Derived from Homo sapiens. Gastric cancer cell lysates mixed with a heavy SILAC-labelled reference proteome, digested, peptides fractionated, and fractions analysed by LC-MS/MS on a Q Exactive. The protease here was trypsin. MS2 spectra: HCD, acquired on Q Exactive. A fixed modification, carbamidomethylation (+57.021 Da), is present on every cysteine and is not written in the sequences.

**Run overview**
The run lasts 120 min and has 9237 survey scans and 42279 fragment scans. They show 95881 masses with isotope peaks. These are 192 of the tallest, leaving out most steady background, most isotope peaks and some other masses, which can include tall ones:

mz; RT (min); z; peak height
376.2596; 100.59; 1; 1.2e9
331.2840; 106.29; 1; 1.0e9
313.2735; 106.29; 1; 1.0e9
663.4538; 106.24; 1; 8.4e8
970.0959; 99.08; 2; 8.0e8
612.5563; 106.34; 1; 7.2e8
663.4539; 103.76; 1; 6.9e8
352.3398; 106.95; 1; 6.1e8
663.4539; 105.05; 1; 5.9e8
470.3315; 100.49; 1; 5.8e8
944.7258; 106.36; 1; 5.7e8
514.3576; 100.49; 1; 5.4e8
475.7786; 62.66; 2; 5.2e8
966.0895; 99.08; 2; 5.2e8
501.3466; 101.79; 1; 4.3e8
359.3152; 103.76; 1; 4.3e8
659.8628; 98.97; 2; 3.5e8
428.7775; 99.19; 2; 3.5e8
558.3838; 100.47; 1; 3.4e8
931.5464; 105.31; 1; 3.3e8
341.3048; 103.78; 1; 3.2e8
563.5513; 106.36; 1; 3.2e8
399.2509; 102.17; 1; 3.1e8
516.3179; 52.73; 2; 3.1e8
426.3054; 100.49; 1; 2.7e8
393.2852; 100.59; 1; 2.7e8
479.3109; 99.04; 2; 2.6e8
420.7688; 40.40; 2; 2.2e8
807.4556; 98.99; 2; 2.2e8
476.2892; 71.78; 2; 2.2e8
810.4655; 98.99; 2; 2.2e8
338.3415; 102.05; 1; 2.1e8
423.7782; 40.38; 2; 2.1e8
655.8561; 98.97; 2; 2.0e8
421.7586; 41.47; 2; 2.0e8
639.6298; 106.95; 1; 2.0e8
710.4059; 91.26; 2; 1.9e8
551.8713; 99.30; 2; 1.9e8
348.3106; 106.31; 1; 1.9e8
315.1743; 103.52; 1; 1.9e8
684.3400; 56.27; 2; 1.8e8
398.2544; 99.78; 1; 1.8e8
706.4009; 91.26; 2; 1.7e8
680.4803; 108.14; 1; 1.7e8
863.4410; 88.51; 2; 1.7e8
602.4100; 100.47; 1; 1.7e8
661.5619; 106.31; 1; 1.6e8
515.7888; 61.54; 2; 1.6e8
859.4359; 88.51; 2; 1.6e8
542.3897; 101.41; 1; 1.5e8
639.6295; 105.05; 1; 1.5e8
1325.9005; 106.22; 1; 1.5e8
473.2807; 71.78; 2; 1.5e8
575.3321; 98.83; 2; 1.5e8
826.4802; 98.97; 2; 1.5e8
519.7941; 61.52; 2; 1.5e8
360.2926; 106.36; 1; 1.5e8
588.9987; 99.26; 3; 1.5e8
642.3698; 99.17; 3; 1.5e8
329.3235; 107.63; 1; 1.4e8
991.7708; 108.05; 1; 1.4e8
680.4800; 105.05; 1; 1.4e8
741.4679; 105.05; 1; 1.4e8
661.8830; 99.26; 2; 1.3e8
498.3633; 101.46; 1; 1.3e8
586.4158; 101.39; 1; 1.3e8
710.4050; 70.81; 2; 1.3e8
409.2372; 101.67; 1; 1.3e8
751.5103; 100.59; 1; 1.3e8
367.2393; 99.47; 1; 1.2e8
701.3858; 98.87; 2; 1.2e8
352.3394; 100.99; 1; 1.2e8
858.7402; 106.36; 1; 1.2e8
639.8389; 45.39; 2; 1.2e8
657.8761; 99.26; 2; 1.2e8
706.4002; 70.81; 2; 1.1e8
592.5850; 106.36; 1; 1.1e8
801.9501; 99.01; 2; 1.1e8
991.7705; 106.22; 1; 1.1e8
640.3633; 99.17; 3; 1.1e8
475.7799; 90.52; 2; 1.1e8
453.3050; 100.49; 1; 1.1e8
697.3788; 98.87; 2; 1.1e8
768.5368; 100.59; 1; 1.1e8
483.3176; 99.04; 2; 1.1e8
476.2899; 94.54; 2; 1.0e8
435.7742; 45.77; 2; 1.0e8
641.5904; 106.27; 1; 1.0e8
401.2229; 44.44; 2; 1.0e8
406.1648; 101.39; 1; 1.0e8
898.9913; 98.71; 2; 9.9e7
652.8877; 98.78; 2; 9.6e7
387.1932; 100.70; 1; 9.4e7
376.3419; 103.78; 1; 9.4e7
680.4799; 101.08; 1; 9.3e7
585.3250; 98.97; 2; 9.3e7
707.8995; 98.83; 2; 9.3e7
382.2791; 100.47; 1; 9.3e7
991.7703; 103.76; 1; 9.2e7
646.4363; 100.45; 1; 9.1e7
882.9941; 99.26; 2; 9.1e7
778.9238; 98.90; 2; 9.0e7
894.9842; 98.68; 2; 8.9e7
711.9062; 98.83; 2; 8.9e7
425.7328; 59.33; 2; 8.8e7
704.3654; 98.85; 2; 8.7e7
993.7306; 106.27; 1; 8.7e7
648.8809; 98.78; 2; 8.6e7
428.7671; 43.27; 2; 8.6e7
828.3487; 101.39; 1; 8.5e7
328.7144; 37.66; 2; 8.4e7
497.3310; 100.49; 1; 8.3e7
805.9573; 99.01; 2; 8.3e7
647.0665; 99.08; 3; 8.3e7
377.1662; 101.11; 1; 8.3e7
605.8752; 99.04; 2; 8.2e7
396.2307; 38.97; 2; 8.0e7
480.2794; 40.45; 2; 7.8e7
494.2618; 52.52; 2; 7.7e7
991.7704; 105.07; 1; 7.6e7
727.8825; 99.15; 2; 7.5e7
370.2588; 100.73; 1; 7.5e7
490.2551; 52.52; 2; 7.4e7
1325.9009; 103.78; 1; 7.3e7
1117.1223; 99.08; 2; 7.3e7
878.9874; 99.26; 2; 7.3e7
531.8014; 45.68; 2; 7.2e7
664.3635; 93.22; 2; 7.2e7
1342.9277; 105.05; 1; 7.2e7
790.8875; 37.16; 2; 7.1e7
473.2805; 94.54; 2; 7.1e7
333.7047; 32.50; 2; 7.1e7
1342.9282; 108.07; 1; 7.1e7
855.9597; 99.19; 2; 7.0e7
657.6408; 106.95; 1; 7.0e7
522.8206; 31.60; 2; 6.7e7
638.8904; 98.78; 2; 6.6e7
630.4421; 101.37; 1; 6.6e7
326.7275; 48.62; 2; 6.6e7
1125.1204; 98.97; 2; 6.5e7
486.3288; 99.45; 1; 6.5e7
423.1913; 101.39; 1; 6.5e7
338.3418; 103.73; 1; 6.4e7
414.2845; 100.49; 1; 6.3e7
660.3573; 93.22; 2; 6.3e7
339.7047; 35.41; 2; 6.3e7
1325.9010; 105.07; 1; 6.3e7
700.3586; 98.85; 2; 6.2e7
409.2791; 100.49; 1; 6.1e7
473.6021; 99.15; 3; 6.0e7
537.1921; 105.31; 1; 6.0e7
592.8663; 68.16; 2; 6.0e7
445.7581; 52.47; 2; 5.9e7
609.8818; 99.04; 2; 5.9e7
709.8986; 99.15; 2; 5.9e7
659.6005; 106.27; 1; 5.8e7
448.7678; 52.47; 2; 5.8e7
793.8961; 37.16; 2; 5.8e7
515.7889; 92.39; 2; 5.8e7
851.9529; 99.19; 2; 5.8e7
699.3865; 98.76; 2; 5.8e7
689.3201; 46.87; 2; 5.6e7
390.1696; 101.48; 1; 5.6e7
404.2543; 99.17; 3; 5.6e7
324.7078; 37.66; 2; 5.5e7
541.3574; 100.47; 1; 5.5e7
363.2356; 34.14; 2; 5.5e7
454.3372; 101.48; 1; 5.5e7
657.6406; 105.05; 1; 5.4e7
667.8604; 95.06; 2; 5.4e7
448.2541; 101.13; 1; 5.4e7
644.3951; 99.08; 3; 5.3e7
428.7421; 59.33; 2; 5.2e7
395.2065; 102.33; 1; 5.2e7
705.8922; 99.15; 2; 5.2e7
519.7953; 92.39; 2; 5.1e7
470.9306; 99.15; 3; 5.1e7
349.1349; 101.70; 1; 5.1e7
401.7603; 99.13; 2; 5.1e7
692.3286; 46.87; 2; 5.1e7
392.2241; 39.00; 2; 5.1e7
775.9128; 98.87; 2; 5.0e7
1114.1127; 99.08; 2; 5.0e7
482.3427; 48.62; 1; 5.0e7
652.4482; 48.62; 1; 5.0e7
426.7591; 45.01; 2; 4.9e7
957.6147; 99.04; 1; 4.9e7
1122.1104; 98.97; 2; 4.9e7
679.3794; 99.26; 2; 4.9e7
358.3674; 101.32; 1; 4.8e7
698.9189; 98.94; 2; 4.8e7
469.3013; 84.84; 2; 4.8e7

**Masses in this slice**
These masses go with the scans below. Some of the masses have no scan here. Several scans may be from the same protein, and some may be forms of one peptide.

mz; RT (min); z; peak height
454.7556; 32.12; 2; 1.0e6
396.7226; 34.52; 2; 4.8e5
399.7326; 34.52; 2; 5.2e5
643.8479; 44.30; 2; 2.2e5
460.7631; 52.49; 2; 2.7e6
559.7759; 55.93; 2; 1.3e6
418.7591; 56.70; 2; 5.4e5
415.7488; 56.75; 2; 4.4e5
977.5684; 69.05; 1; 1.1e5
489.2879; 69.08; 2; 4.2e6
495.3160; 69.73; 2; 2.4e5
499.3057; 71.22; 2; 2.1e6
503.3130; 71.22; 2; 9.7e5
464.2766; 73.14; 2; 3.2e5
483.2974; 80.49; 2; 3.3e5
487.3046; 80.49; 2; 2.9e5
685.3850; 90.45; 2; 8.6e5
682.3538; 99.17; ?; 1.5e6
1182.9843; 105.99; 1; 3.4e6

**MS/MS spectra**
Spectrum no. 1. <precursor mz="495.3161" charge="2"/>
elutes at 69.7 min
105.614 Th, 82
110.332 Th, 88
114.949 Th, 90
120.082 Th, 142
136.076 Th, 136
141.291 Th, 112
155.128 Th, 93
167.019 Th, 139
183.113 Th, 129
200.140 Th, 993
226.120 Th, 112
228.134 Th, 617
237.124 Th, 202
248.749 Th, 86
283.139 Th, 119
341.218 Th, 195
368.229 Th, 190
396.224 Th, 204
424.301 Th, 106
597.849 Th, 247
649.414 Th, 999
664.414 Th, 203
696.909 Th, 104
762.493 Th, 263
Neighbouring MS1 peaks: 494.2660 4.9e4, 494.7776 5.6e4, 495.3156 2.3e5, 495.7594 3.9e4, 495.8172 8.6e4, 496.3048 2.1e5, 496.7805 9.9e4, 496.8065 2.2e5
Assignments: {"y1+": 155.128, "a2+": 200.140, "int PQ": 226.120, "b2+": 228.134, "int PQG": 283.139, "b3+": 341.218, "int IPQG": 396.224, "y4+": 424.301, "y6+": 649.414, "y7+": 762.493}
Top candidate: NLIPQGIVK[Label:13C(6)15N(2)] 98%

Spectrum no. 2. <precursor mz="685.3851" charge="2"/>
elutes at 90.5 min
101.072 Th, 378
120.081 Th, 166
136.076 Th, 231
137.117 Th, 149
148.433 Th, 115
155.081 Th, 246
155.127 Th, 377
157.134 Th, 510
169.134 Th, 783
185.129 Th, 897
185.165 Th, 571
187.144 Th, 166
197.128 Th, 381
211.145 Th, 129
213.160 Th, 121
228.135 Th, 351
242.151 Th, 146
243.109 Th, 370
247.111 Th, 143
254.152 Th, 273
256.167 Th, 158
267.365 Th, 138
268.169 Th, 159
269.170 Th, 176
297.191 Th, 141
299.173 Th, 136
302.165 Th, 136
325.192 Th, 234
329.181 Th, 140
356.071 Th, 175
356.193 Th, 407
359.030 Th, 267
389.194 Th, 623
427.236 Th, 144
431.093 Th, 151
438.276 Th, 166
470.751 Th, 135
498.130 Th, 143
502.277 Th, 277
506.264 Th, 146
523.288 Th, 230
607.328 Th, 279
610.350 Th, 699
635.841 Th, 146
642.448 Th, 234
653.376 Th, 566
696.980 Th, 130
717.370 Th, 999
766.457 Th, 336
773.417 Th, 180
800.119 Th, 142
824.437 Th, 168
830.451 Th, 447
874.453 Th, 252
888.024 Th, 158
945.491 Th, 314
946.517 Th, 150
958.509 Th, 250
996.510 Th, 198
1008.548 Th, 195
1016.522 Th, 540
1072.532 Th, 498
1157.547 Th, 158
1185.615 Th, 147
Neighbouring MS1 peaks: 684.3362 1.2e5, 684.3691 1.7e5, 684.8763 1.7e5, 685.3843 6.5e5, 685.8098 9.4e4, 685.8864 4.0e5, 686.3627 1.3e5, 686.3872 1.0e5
Assignments: {"immonium Q": 101.072, "y1-H2O+": 137.117, "y1+": 155.127, "a2+": 157.134, "b2+": 185.129, "int ALN": 299.173, "y2+": 302.165, "int QIS": 329.181, "int LNQ": 356.193, "y3+": 389.194, "y4-CH4SO+": 438.276, "y8-H2O++": 470.751, "y4+": 502.277, "b5-NH3+": 523.288, "y6+": 717.370, "y7-CH4SO+": 766.457, "y7+": 830.451, "y8+": 958.509}
Top candidate: LALNQISQISM[Oxidation]K[Label:13C(6)15N(2)] 99%

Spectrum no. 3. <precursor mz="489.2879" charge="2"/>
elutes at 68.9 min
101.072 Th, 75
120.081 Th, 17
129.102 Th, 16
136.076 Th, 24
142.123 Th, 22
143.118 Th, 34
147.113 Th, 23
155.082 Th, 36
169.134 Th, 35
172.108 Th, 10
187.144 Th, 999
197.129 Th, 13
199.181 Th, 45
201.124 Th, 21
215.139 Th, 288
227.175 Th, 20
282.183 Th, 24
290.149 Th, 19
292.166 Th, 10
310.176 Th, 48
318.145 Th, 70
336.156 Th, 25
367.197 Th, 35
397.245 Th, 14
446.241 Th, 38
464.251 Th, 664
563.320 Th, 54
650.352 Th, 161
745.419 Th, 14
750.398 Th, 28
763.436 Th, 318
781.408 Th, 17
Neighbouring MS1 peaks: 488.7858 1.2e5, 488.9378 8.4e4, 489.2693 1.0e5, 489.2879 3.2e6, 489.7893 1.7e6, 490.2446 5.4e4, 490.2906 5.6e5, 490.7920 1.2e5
Assignments: {"y1-H2O+": 129.102, "immonium Y": 136.076, "y1+": 147.113, "int PG": 155.082, "a2+": 187.144, "b2-H2O+": 197.129, "int LL-CO": 199.181, "int LS": 201.124, "b2+": 215.139, "int LL": 227.175, "y2-H2O+": 292.166, "y2+": 310.176, "int PGY": 318.145, "y3+": 367.197, "b4-H2O+": 397.245, "y4-H2O+": 446.241, "y4+": 464.251, "y5+": 563.320, "y6+": 650.352, "y7-H2O+": 745.419, "y7+": 763.436}
Top candidate: TLLSVPGYK 99%

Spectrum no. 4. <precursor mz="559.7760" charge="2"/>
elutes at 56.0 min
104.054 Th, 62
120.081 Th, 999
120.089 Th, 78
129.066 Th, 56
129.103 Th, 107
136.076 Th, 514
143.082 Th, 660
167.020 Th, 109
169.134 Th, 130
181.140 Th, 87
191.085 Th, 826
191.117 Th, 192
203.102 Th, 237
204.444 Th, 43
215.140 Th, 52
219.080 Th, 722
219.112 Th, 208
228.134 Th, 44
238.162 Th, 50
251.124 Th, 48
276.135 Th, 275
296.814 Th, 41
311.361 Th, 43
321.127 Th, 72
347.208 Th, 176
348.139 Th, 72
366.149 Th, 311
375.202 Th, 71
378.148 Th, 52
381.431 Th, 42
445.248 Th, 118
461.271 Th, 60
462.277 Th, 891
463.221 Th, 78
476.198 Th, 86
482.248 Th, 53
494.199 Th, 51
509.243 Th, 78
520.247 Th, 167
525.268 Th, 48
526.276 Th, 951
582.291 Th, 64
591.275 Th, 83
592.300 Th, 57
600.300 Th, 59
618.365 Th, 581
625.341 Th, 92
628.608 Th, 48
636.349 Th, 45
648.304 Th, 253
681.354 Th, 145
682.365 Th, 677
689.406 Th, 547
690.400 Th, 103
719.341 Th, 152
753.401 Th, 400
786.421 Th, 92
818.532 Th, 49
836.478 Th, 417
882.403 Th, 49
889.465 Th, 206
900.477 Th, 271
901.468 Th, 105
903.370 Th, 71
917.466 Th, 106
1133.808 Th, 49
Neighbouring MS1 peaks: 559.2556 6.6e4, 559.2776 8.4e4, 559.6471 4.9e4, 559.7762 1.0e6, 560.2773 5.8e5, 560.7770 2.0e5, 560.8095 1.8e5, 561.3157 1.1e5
Assignments: {"immonium M": 104.054, "immonium F": 120.081, "int AG": 129.066, "y1+": 181.140, "a2+": 191.085, "int FA-CO": 191.117, "b2+": 219.080, "int FA": 219.112, "int AGV": 228.134, "int FAG": 276.135, "b3-H2O+": 348.139, "b3+": 366.149, "int FAGV": 375.202, "y4-CH4SO+": 462.277, "b5-H2O+": 476.198, "b5+": 494.199, "y4-NH3+": 509.243, "y4+": 526.276, "y6-CH4SO+": 618.365, "y5+": 625.341, "y6+": 682.365, "y7-CH4SO+": 689.406, "y7+": 753.401, "y8-CH4SO+": 836.478, "y8+": 900.477}
Top candidate: SMFAGVPTM[Oxidation]R[Label:13C(6)] 99%

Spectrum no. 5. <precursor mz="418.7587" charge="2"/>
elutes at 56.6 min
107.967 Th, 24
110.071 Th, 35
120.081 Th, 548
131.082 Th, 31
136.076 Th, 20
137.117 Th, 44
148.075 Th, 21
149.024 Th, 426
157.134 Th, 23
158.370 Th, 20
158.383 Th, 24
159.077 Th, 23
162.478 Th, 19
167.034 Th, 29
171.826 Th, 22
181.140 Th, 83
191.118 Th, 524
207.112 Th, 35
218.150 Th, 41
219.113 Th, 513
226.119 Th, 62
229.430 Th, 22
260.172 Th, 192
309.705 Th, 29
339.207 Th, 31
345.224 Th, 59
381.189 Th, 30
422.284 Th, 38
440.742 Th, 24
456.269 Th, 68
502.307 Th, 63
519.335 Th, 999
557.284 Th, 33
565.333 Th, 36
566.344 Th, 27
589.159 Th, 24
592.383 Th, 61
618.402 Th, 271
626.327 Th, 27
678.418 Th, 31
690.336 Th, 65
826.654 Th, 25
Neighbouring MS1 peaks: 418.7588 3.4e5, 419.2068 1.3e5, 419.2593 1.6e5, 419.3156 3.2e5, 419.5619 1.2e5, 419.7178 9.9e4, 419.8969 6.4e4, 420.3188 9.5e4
Assignments: {"immonium F": 120.081, "y1+": 181.140, "a2+": 191.118, "b2+": 219.113, "int PQ": 226.119, "y4++": 260.172, "y5++": 309.705, "y3+": 422.284, "y4-NH3+": 502.307, "y4+": 519.335, "y5+": 618.402}
Top candidate: AFVPQLR[Label:13C(6)] 95%

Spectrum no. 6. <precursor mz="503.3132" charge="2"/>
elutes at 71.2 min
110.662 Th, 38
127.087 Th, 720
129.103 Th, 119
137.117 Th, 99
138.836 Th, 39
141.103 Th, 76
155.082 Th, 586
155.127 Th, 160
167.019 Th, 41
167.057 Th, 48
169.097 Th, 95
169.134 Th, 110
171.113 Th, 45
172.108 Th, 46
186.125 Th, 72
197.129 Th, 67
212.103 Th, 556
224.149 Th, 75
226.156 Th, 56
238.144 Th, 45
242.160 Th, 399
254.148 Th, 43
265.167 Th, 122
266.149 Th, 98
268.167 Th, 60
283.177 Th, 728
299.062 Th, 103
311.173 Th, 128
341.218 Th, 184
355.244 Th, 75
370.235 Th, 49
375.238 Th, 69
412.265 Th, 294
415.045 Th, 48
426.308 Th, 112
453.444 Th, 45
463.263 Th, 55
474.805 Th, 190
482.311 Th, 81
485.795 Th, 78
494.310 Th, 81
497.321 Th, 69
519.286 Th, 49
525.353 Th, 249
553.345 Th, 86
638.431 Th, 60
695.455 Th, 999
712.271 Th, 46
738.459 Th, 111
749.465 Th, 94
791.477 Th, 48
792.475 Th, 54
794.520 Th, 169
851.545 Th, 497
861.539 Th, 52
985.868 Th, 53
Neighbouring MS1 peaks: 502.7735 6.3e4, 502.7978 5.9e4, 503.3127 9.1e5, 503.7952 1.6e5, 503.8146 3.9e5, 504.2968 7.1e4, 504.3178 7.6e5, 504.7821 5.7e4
Assignments: {"a2+": 127.087, "y1-H2O+": 137.117, "b2+": 155.082, "y1+": 155.127, "int GL": 171.113, "b3+": 212.103, "y2-H2O+": 224.149, "y2+": 242.160, "int PGV": 254.148, "a4+": 283.177, "b4+": 311.173, "int GLLG": 341.218, "y3+": 355.244, "y4+": 412.265, "b6-H2O+": 463.263, "y10++": 474.805, "p-H2O++": 494.310, "y5+": 525.353, "y6+": 638.431, "y7+": 695.455, "y8+": 794.520, "y9+": 851.545}
Top candidate: GPGVGLLGISK[Label:13C(6)15N(2)] 99%

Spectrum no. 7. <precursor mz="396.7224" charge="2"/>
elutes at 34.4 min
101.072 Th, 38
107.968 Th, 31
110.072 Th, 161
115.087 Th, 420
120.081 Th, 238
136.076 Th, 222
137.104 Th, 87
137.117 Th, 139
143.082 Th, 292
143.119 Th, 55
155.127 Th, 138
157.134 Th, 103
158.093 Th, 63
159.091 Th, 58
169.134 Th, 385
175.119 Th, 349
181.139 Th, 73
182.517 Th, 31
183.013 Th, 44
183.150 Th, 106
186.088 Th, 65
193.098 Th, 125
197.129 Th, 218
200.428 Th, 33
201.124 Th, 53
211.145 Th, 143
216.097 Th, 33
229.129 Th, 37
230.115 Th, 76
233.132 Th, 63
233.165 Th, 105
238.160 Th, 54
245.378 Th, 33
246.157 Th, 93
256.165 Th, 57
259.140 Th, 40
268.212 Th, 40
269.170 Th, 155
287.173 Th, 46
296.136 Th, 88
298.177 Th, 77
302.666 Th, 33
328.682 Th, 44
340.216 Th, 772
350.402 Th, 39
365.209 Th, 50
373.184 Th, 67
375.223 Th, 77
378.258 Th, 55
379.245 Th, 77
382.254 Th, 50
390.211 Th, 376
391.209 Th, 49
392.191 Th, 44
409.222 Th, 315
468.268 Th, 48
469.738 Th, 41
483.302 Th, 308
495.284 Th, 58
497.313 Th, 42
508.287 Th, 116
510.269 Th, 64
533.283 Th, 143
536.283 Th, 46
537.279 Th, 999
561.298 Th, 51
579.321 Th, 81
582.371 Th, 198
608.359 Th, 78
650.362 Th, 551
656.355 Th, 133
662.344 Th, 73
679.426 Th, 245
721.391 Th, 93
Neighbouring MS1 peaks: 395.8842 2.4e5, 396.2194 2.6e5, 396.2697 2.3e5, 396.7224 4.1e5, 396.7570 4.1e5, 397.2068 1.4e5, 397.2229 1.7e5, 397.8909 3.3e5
Assignments: {"a2+": 115.087, "immonium F": 120.081, "b2+": 143.082, "y1-NH3+": 158.093, "y1+": 175.119, "b3+": 256.165, "y2-NH3+": 259.140, "y3-NH3+": 373.184, "y3+": 390.211, "y4+": 537.279, "y5+": 650.362}
Top candidate: AALFNTR 90%

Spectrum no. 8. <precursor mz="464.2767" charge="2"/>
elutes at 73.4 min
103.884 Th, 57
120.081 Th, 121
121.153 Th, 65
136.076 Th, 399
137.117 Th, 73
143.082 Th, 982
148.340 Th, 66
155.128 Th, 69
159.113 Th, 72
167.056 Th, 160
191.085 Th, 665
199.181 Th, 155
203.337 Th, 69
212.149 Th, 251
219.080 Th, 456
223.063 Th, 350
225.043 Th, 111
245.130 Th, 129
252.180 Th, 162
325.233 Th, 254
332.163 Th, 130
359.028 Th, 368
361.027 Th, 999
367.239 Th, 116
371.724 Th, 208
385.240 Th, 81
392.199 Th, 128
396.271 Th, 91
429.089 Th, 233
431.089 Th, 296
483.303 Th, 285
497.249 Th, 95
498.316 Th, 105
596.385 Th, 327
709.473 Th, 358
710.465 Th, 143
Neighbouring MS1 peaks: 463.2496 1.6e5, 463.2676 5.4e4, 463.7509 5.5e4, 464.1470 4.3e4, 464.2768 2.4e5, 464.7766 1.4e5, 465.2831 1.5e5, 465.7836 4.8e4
Assignments: {"y1-H2O+": 137.117, "y1+": 155.128, "a2+": 191.085, "y2+": 212.149, "b2+": 219.080, "y3+": 325.233, "b3+": 332.163, "y4+": 396.271, "y5+": 483.303, "y6+": 596.385, "y7+": 709.473}
Top candidate: SMLLSAIGK[Label:13C(6)15N(2)] 99%

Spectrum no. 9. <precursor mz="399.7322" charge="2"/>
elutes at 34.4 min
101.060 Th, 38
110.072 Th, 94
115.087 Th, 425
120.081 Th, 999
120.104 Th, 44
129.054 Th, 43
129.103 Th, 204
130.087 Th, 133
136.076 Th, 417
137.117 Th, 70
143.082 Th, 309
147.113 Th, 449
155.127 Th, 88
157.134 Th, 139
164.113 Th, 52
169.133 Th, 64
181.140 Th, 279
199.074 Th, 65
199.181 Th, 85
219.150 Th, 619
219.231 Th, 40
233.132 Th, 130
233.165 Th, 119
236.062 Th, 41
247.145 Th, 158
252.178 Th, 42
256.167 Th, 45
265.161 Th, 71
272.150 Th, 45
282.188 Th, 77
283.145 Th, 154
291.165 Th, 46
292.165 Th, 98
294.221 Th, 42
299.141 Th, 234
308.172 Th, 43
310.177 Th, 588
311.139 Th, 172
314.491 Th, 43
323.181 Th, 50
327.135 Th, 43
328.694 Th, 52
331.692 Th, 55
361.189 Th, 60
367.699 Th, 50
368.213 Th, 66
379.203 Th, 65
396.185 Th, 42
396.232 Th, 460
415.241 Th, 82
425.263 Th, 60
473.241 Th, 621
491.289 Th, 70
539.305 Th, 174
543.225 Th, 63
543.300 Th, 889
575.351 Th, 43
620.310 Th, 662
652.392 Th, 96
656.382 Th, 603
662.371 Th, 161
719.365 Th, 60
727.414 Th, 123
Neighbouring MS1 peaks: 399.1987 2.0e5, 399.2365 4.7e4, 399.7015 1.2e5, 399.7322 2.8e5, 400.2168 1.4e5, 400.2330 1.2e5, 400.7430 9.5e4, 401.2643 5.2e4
Against scan 7, the neutral mass is about 6.02 Da heavier. Shared peaks include scan 7's b2+ and b3+. Shifted by that mass: that scan's y1+ to 181.140, y3+ to 396.232, y4+ to 543.300, y5+ to 656.382.
Assignments: {"a2+": 115.087, "immonium F": 120.081, "b2+": 143.082, "y1-NH3+": 164.113, "y1+": 181.140, "b3+": 256.167, "y2-NH3+": 265.161, "y4++": 272.150, "y2+": 282.188, "y5++": 328.694, "y3-NH3+": 379.203, "y3+": 396.232, "y4+": 543.300, "y5+": 656.382, "y6+": 727.414}
Top candidate: AALFNTR[Label:13C(6)] 99%

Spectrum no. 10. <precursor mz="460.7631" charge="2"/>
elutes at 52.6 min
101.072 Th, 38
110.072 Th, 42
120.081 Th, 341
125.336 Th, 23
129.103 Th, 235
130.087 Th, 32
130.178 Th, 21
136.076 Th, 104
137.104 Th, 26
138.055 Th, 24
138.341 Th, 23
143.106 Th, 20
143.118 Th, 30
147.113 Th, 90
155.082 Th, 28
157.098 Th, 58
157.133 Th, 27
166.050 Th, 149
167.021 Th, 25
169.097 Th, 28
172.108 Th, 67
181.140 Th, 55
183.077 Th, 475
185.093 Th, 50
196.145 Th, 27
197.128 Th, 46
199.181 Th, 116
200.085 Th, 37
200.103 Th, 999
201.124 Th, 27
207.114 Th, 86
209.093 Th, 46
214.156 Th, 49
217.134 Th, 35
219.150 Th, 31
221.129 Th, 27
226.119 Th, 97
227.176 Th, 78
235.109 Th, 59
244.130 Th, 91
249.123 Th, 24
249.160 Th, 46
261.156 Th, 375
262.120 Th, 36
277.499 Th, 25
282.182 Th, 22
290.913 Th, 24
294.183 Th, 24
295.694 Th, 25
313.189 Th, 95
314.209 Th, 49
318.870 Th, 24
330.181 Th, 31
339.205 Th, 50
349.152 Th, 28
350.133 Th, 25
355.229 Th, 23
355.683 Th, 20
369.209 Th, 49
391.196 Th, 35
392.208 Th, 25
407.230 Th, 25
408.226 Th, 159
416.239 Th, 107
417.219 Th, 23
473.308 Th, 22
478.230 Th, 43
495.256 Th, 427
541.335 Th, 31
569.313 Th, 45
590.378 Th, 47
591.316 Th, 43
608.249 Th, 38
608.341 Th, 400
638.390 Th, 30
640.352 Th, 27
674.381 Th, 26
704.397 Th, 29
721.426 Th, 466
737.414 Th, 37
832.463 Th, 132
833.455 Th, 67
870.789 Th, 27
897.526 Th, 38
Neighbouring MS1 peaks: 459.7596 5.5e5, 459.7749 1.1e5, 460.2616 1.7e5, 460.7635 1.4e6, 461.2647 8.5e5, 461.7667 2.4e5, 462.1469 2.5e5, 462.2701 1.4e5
Assignments: {"immonium Q": 101.072, "a2+": 172.108, "b2-NH3+": 183.077, "b2+": 200.103, "y2+": 313.189, "y6-H2O++": 416.239, "b4-NH3+": 478.230, "b4+": 495.256, "b5-NH3+": 591.316, "b5+": 608.341, "y5-NH3+": 704.397, "y5+": 721.426, "y6-NH3+": 832.463}
Top candidate: AQER[Label:13C(6)15N(4)]LQR[Label:13C(6)15N(4)] 25%

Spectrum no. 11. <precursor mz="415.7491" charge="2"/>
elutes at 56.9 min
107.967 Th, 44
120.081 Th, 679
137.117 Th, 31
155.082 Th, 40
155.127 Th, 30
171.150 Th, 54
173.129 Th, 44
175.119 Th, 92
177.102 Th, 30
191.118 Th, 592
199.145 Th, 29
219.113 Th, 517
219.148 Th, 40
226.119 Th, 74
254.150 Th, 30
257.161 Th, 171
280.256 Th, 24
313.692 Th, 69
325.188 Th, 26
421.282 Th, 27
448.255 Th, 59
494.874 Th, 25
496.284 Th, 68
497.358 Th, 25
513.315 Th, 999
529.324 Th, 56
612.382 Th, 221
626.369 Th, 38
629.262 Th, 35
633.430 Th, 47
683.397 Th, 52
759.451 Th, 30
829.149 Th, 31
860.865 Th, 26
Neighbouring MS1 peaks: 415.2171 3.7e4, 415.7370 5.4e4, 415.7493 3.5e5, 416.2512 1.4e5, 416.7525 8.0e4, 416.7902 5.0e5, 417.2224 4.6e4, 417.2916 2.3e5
Against scan 5, this peptide measures about 6.02 Da lighter. The peaks in common include scan 5's b2+. Shifted by that mass, divided by the ion's charge: scan 5's y1+ to 175.119, y4+ to 513.315, y4++ to 257.161, y5+ to 612.382.
Assignments: {"immonium F": 120.081, "y1+": 175.119, "a2+": 191.118, "b2+": 219.113, "int PQ": 226.119, "y4++": 257.161, "int VPQ": 325.188, "y4-NH3+": 496.284, "y4+": 513.315, "y5+": 612.382, "y6+": 759.451}
Top candidate: AFVPQLR 95%

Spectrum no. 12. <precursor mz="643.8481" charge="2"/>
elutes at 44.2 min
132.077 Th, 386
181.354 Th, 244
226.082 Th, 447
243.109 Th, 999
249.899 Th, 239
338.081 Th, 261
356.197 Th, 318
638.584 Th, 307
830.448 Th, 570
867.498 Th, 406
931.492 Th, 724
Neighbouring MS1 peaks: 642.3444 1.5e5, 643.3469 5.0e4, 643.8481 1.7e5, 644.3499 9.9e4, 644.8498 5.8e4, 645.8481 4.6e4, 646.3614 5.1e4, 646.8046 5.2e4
Assignments: {"b2-NH3+": 226.082, "b2+": 243.109, "b3+": 356.197, "y8+": 830.448, "y9-CH4SO+": 867.498, "y9+": 931.492}
Top candidate: NQLTAM[Oxidation]SSVLAK[Label:13C(6)15N(2)] 80%

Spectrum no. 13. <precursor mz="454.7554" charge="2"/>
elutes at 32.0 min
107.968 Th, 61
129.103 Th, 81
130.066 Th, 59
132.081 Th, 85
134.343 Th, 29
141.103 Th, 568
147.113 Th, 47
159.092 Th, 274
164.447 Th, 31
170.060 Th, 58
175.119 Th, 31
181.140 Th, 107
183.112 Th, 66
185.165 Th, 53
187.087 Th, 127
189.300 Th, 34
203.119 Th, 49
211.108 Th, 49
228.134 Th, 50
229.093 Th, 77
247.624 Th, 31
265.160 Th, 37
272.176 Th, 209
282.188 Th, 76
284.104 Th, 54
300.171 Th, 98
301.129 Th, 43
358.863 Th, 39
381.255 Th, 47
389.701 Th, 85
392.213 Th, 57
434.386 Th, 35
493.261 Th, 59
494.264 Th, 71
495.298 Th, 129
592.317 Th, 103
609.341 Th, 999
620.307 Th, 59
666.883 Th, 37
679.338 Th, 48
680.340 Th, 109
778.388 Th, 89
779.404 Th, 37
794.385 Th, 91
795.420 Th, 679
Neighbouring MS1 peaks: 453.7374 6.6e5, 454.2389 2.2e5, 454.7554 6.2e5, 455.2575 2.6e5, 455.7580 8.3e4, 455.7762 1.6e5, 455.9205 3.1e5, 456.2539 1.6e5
Assignments: {"immonium W": 159.092, "y1+": 181.140, "int NN": 229.093, "y2-NH3+": 265.160, "a2+": 272.176, "y2+": 282.188, "b2+": 300.171, "int WN": 301.129, "y3+": 381.255, "y6-NH3++": 389.701, "y4+": 495.298, "y5-NH3+": 592.317, "y5+": 609.341, "y6-NH3+": 778.388, "y6+": 795.420}
Top candidate: IWNNVTR[Label:13C(6)] 99%

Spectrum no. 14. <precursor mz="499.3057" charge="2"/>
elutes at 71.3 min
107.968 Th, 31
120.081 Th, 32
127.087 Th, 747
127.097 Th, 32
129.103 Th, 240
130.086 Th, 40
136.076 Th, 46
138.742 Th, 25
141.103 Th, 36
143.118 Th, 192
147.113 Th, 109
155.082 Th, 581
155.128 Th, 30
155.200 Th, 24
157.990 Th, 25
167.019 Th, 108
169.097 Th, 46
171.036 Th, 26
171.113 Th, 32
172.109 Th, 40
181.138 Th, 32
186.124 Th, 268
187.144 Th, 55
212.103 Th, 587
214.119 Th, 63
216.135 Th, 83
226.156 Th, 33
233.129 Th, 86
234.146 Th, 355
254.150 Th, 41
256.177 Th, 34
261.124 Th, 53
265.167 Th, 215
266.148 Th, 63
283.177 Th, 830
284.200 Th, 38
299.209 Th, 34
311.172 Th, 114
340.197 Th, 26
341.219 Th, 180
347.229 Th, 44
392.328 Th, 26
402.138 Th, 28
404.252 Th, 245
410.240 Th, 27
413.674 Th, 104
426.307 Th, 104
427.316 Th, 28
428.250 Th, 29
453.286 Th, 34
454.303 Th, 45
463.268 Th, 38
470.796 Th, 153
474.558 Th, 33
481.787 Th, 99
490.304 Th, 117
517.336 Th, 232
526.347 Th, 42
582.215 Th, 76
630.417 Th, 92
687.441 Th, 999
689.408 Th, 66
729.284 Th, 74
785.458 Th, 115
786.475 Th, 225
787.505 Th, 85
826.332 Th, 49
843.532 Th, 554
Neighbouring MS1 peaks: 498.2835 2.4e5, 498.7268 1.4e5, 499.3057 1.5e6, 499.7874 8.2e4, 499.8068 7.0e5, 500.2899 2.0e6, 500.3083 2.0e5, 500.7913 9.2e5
Compared with scan 6, this peptide measures about 8.01 Da lighter. The peaks in common include that scan's b2+, b3+ and b4+. Shifted by that mass: that scan's y1+ to 147.113, y2+ to 234.146, y3+ to 347.229, y4+ to 404.252, y5+ to 517.336.
Assignments: {"a2+": 127.087, "y1-H2O+": 129.103, "y1-NH3+": 130.086, "int GL-CO": 143.118, "y1+": 147.113, "b2+": 155.082, "int GL": 171.113, "b3+": 212.103, "int GVG": 214.119, "y2-H2O+": 216.135, "y2+": 234.146, "int PGV": 254.150, "a4+": 283.177, "int GLL": 284.200, "b4+": 311.172, "int GLLG": 341.219, "y3+": 347.229, "y4+": 404.252, "b6-H2O+": 463.268, "y10++": 470.796, "p-H2O++": 490.304, "y5+": 517.336, "y6+": 630.417, "y7+": 687.441, "y9+": 843.532}
Top candidate: GPGVGLLGISK 99%

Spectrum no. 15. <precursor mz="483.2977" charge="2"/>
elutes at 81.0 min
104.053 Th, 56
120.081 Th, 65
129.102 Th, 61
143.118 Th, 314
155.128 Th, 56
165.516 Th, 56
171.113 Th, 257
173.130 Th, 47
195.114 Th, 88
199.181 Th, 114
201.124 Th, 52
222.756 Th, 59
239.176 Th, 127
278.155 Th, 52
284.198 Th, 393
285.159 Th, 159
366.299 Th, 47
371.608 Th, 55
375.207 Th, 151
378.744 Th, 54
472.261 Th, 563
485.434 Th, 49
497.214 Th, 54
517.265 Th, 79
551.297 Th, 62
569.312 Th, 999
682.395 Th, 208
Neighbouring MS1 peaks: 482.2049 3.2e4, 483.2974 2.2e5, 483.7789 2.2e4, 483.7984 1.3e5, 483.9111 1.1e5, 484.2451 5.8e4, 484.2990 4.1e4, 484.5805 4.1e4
Assignments: {"immonium M": 104.053, "y1-H2O+": 129.102, "a2+": 143.118, "b2+": 171.113, "int PP": 195.114, "y2+": 278.155, "b3+": 284.198, "y5++": 285.159, "y3+": 375.207, "y4+": 472.261, "y5+": 569.312, "y6+": 682.395}
Top candidate: GLLLPPPMK 99%

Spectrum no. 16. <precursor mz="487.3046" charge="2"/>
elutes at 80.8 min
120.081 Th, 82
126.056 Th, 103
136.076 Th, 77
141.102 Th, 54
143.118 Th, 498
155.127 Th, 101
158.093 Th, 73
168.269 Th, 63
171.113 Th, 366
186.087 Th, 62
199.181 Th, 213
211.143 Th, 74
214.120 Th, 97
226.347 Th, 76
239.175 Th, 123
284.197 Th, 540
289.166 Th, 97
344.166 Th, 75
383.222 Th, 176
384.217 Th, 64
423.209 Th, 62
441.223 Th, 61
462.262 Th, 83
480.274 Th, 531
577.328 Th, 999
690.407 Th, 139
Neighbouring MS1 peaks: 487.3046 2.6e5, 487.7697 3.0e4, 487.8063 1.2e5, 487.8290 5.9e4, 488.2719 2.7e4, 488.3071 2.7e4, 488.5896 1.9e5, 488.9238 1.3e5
Against scan 15, this peptide measures about 8.01 Da heavier. Shared peaks include scan 15's b2+ and b3+. Moved by the same mass, divided by the ion's charge: scan 15's y3+ to 383.222, y4+ to 480.274, y5+ to 577.328, y5++ to 289.166, y6+ to 690.407.
Assignments: {"a2+": 143.118, "y1+": 155.127, "b2+": 171.113, "int LP": 211.143, "b3+": 284.197, "y5++": 289.166, "y3+": 383.222, "int PPPM": 423.209, "y4-H2O+": 462.262, "y4+": 480.274, "y5+": 577.328, "y6+": 690.407}
Top candidate: GLLLPPPMK[Label:13C(6)15N(2)] 99%

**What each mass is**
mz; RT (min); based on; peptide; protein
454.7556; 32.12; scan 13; IWNNVTR[Label:13C(6)]; VARS1
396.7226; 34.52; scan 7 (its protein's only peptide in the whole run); AALFNTR; EXOSC7 (rests on one peptide)
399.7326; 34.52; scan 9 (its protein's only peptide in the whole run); AALFNTR[Label:13C(6)]; EXOSC7 (rests on one peptide)
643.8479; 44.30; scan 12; NQLTAM[Oxidation]SSVLAK[Label:13C(6)15N(2)] (uncertain); EIF3A, if the peptide is right
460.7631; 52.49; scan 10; AQER[Label:13C(6)15N(4)]LQR[Label:13C(6)15N(4)] (only a guess); -
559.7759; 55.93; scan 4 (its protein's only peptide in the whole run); SMFAGVPTM[Oxidation]R[Label:13C(6)]; SURF4 (rests on one peptide)
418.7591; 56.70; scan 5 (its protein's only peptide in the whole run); AFVPQLR[Label:13C(6)]; SMARCA4 (rests on one peptide)
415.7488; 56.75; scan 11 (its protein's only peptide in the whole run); AFVPQLR; SMARCA4 (rests on one peptide)
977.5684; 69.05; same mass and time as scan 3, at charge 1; TLLSVPGYK; VARS1
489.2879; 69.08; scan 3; TLLSVPGYK; VARS1
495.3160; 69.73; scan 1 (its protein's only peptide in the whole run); NLIPQGIVK[Label:13C(6)15N(2)]; TUSC2 (rests on one peptide)
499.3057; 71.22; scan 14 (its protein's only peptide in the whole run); GPGVGLLGISK; ACOT1 (or a close relative) (rests on one peptide)
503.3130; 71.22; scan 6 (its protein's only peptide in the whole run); GPGVGLLGISK[Label:13C(6)15N(2)]; ACOT1 (or a close relative) (rests on one peptide)
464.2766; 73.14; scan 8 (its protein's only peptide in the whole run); SMLLSAIGK[Label:13C(6)15N(2)]; ABCF2 (rests on one peptide)
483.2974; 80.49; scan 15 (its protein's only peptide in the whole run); GLLLPPPMK; EIF5B (rests on one peptide)
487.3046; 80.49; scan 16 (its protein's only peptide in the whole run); GLLLPPPMK[Label:13C(6)15N(2)]; EIF5B (rests on one peptide)
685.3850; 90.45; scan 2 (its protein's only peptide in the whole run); LALNQISQISM[Oxidation]K[Label:13C(6)15N(2)]; MRRF (rests on one peptide)
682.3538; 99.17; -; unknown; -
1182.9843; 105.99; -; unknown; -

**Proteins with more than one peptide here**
- Scans 3 and 13: 2 peptides of Valine--tRNA ligase (VARS1, P26640). These scans cover residues 183-189 and 499-507 of its 1264 residues.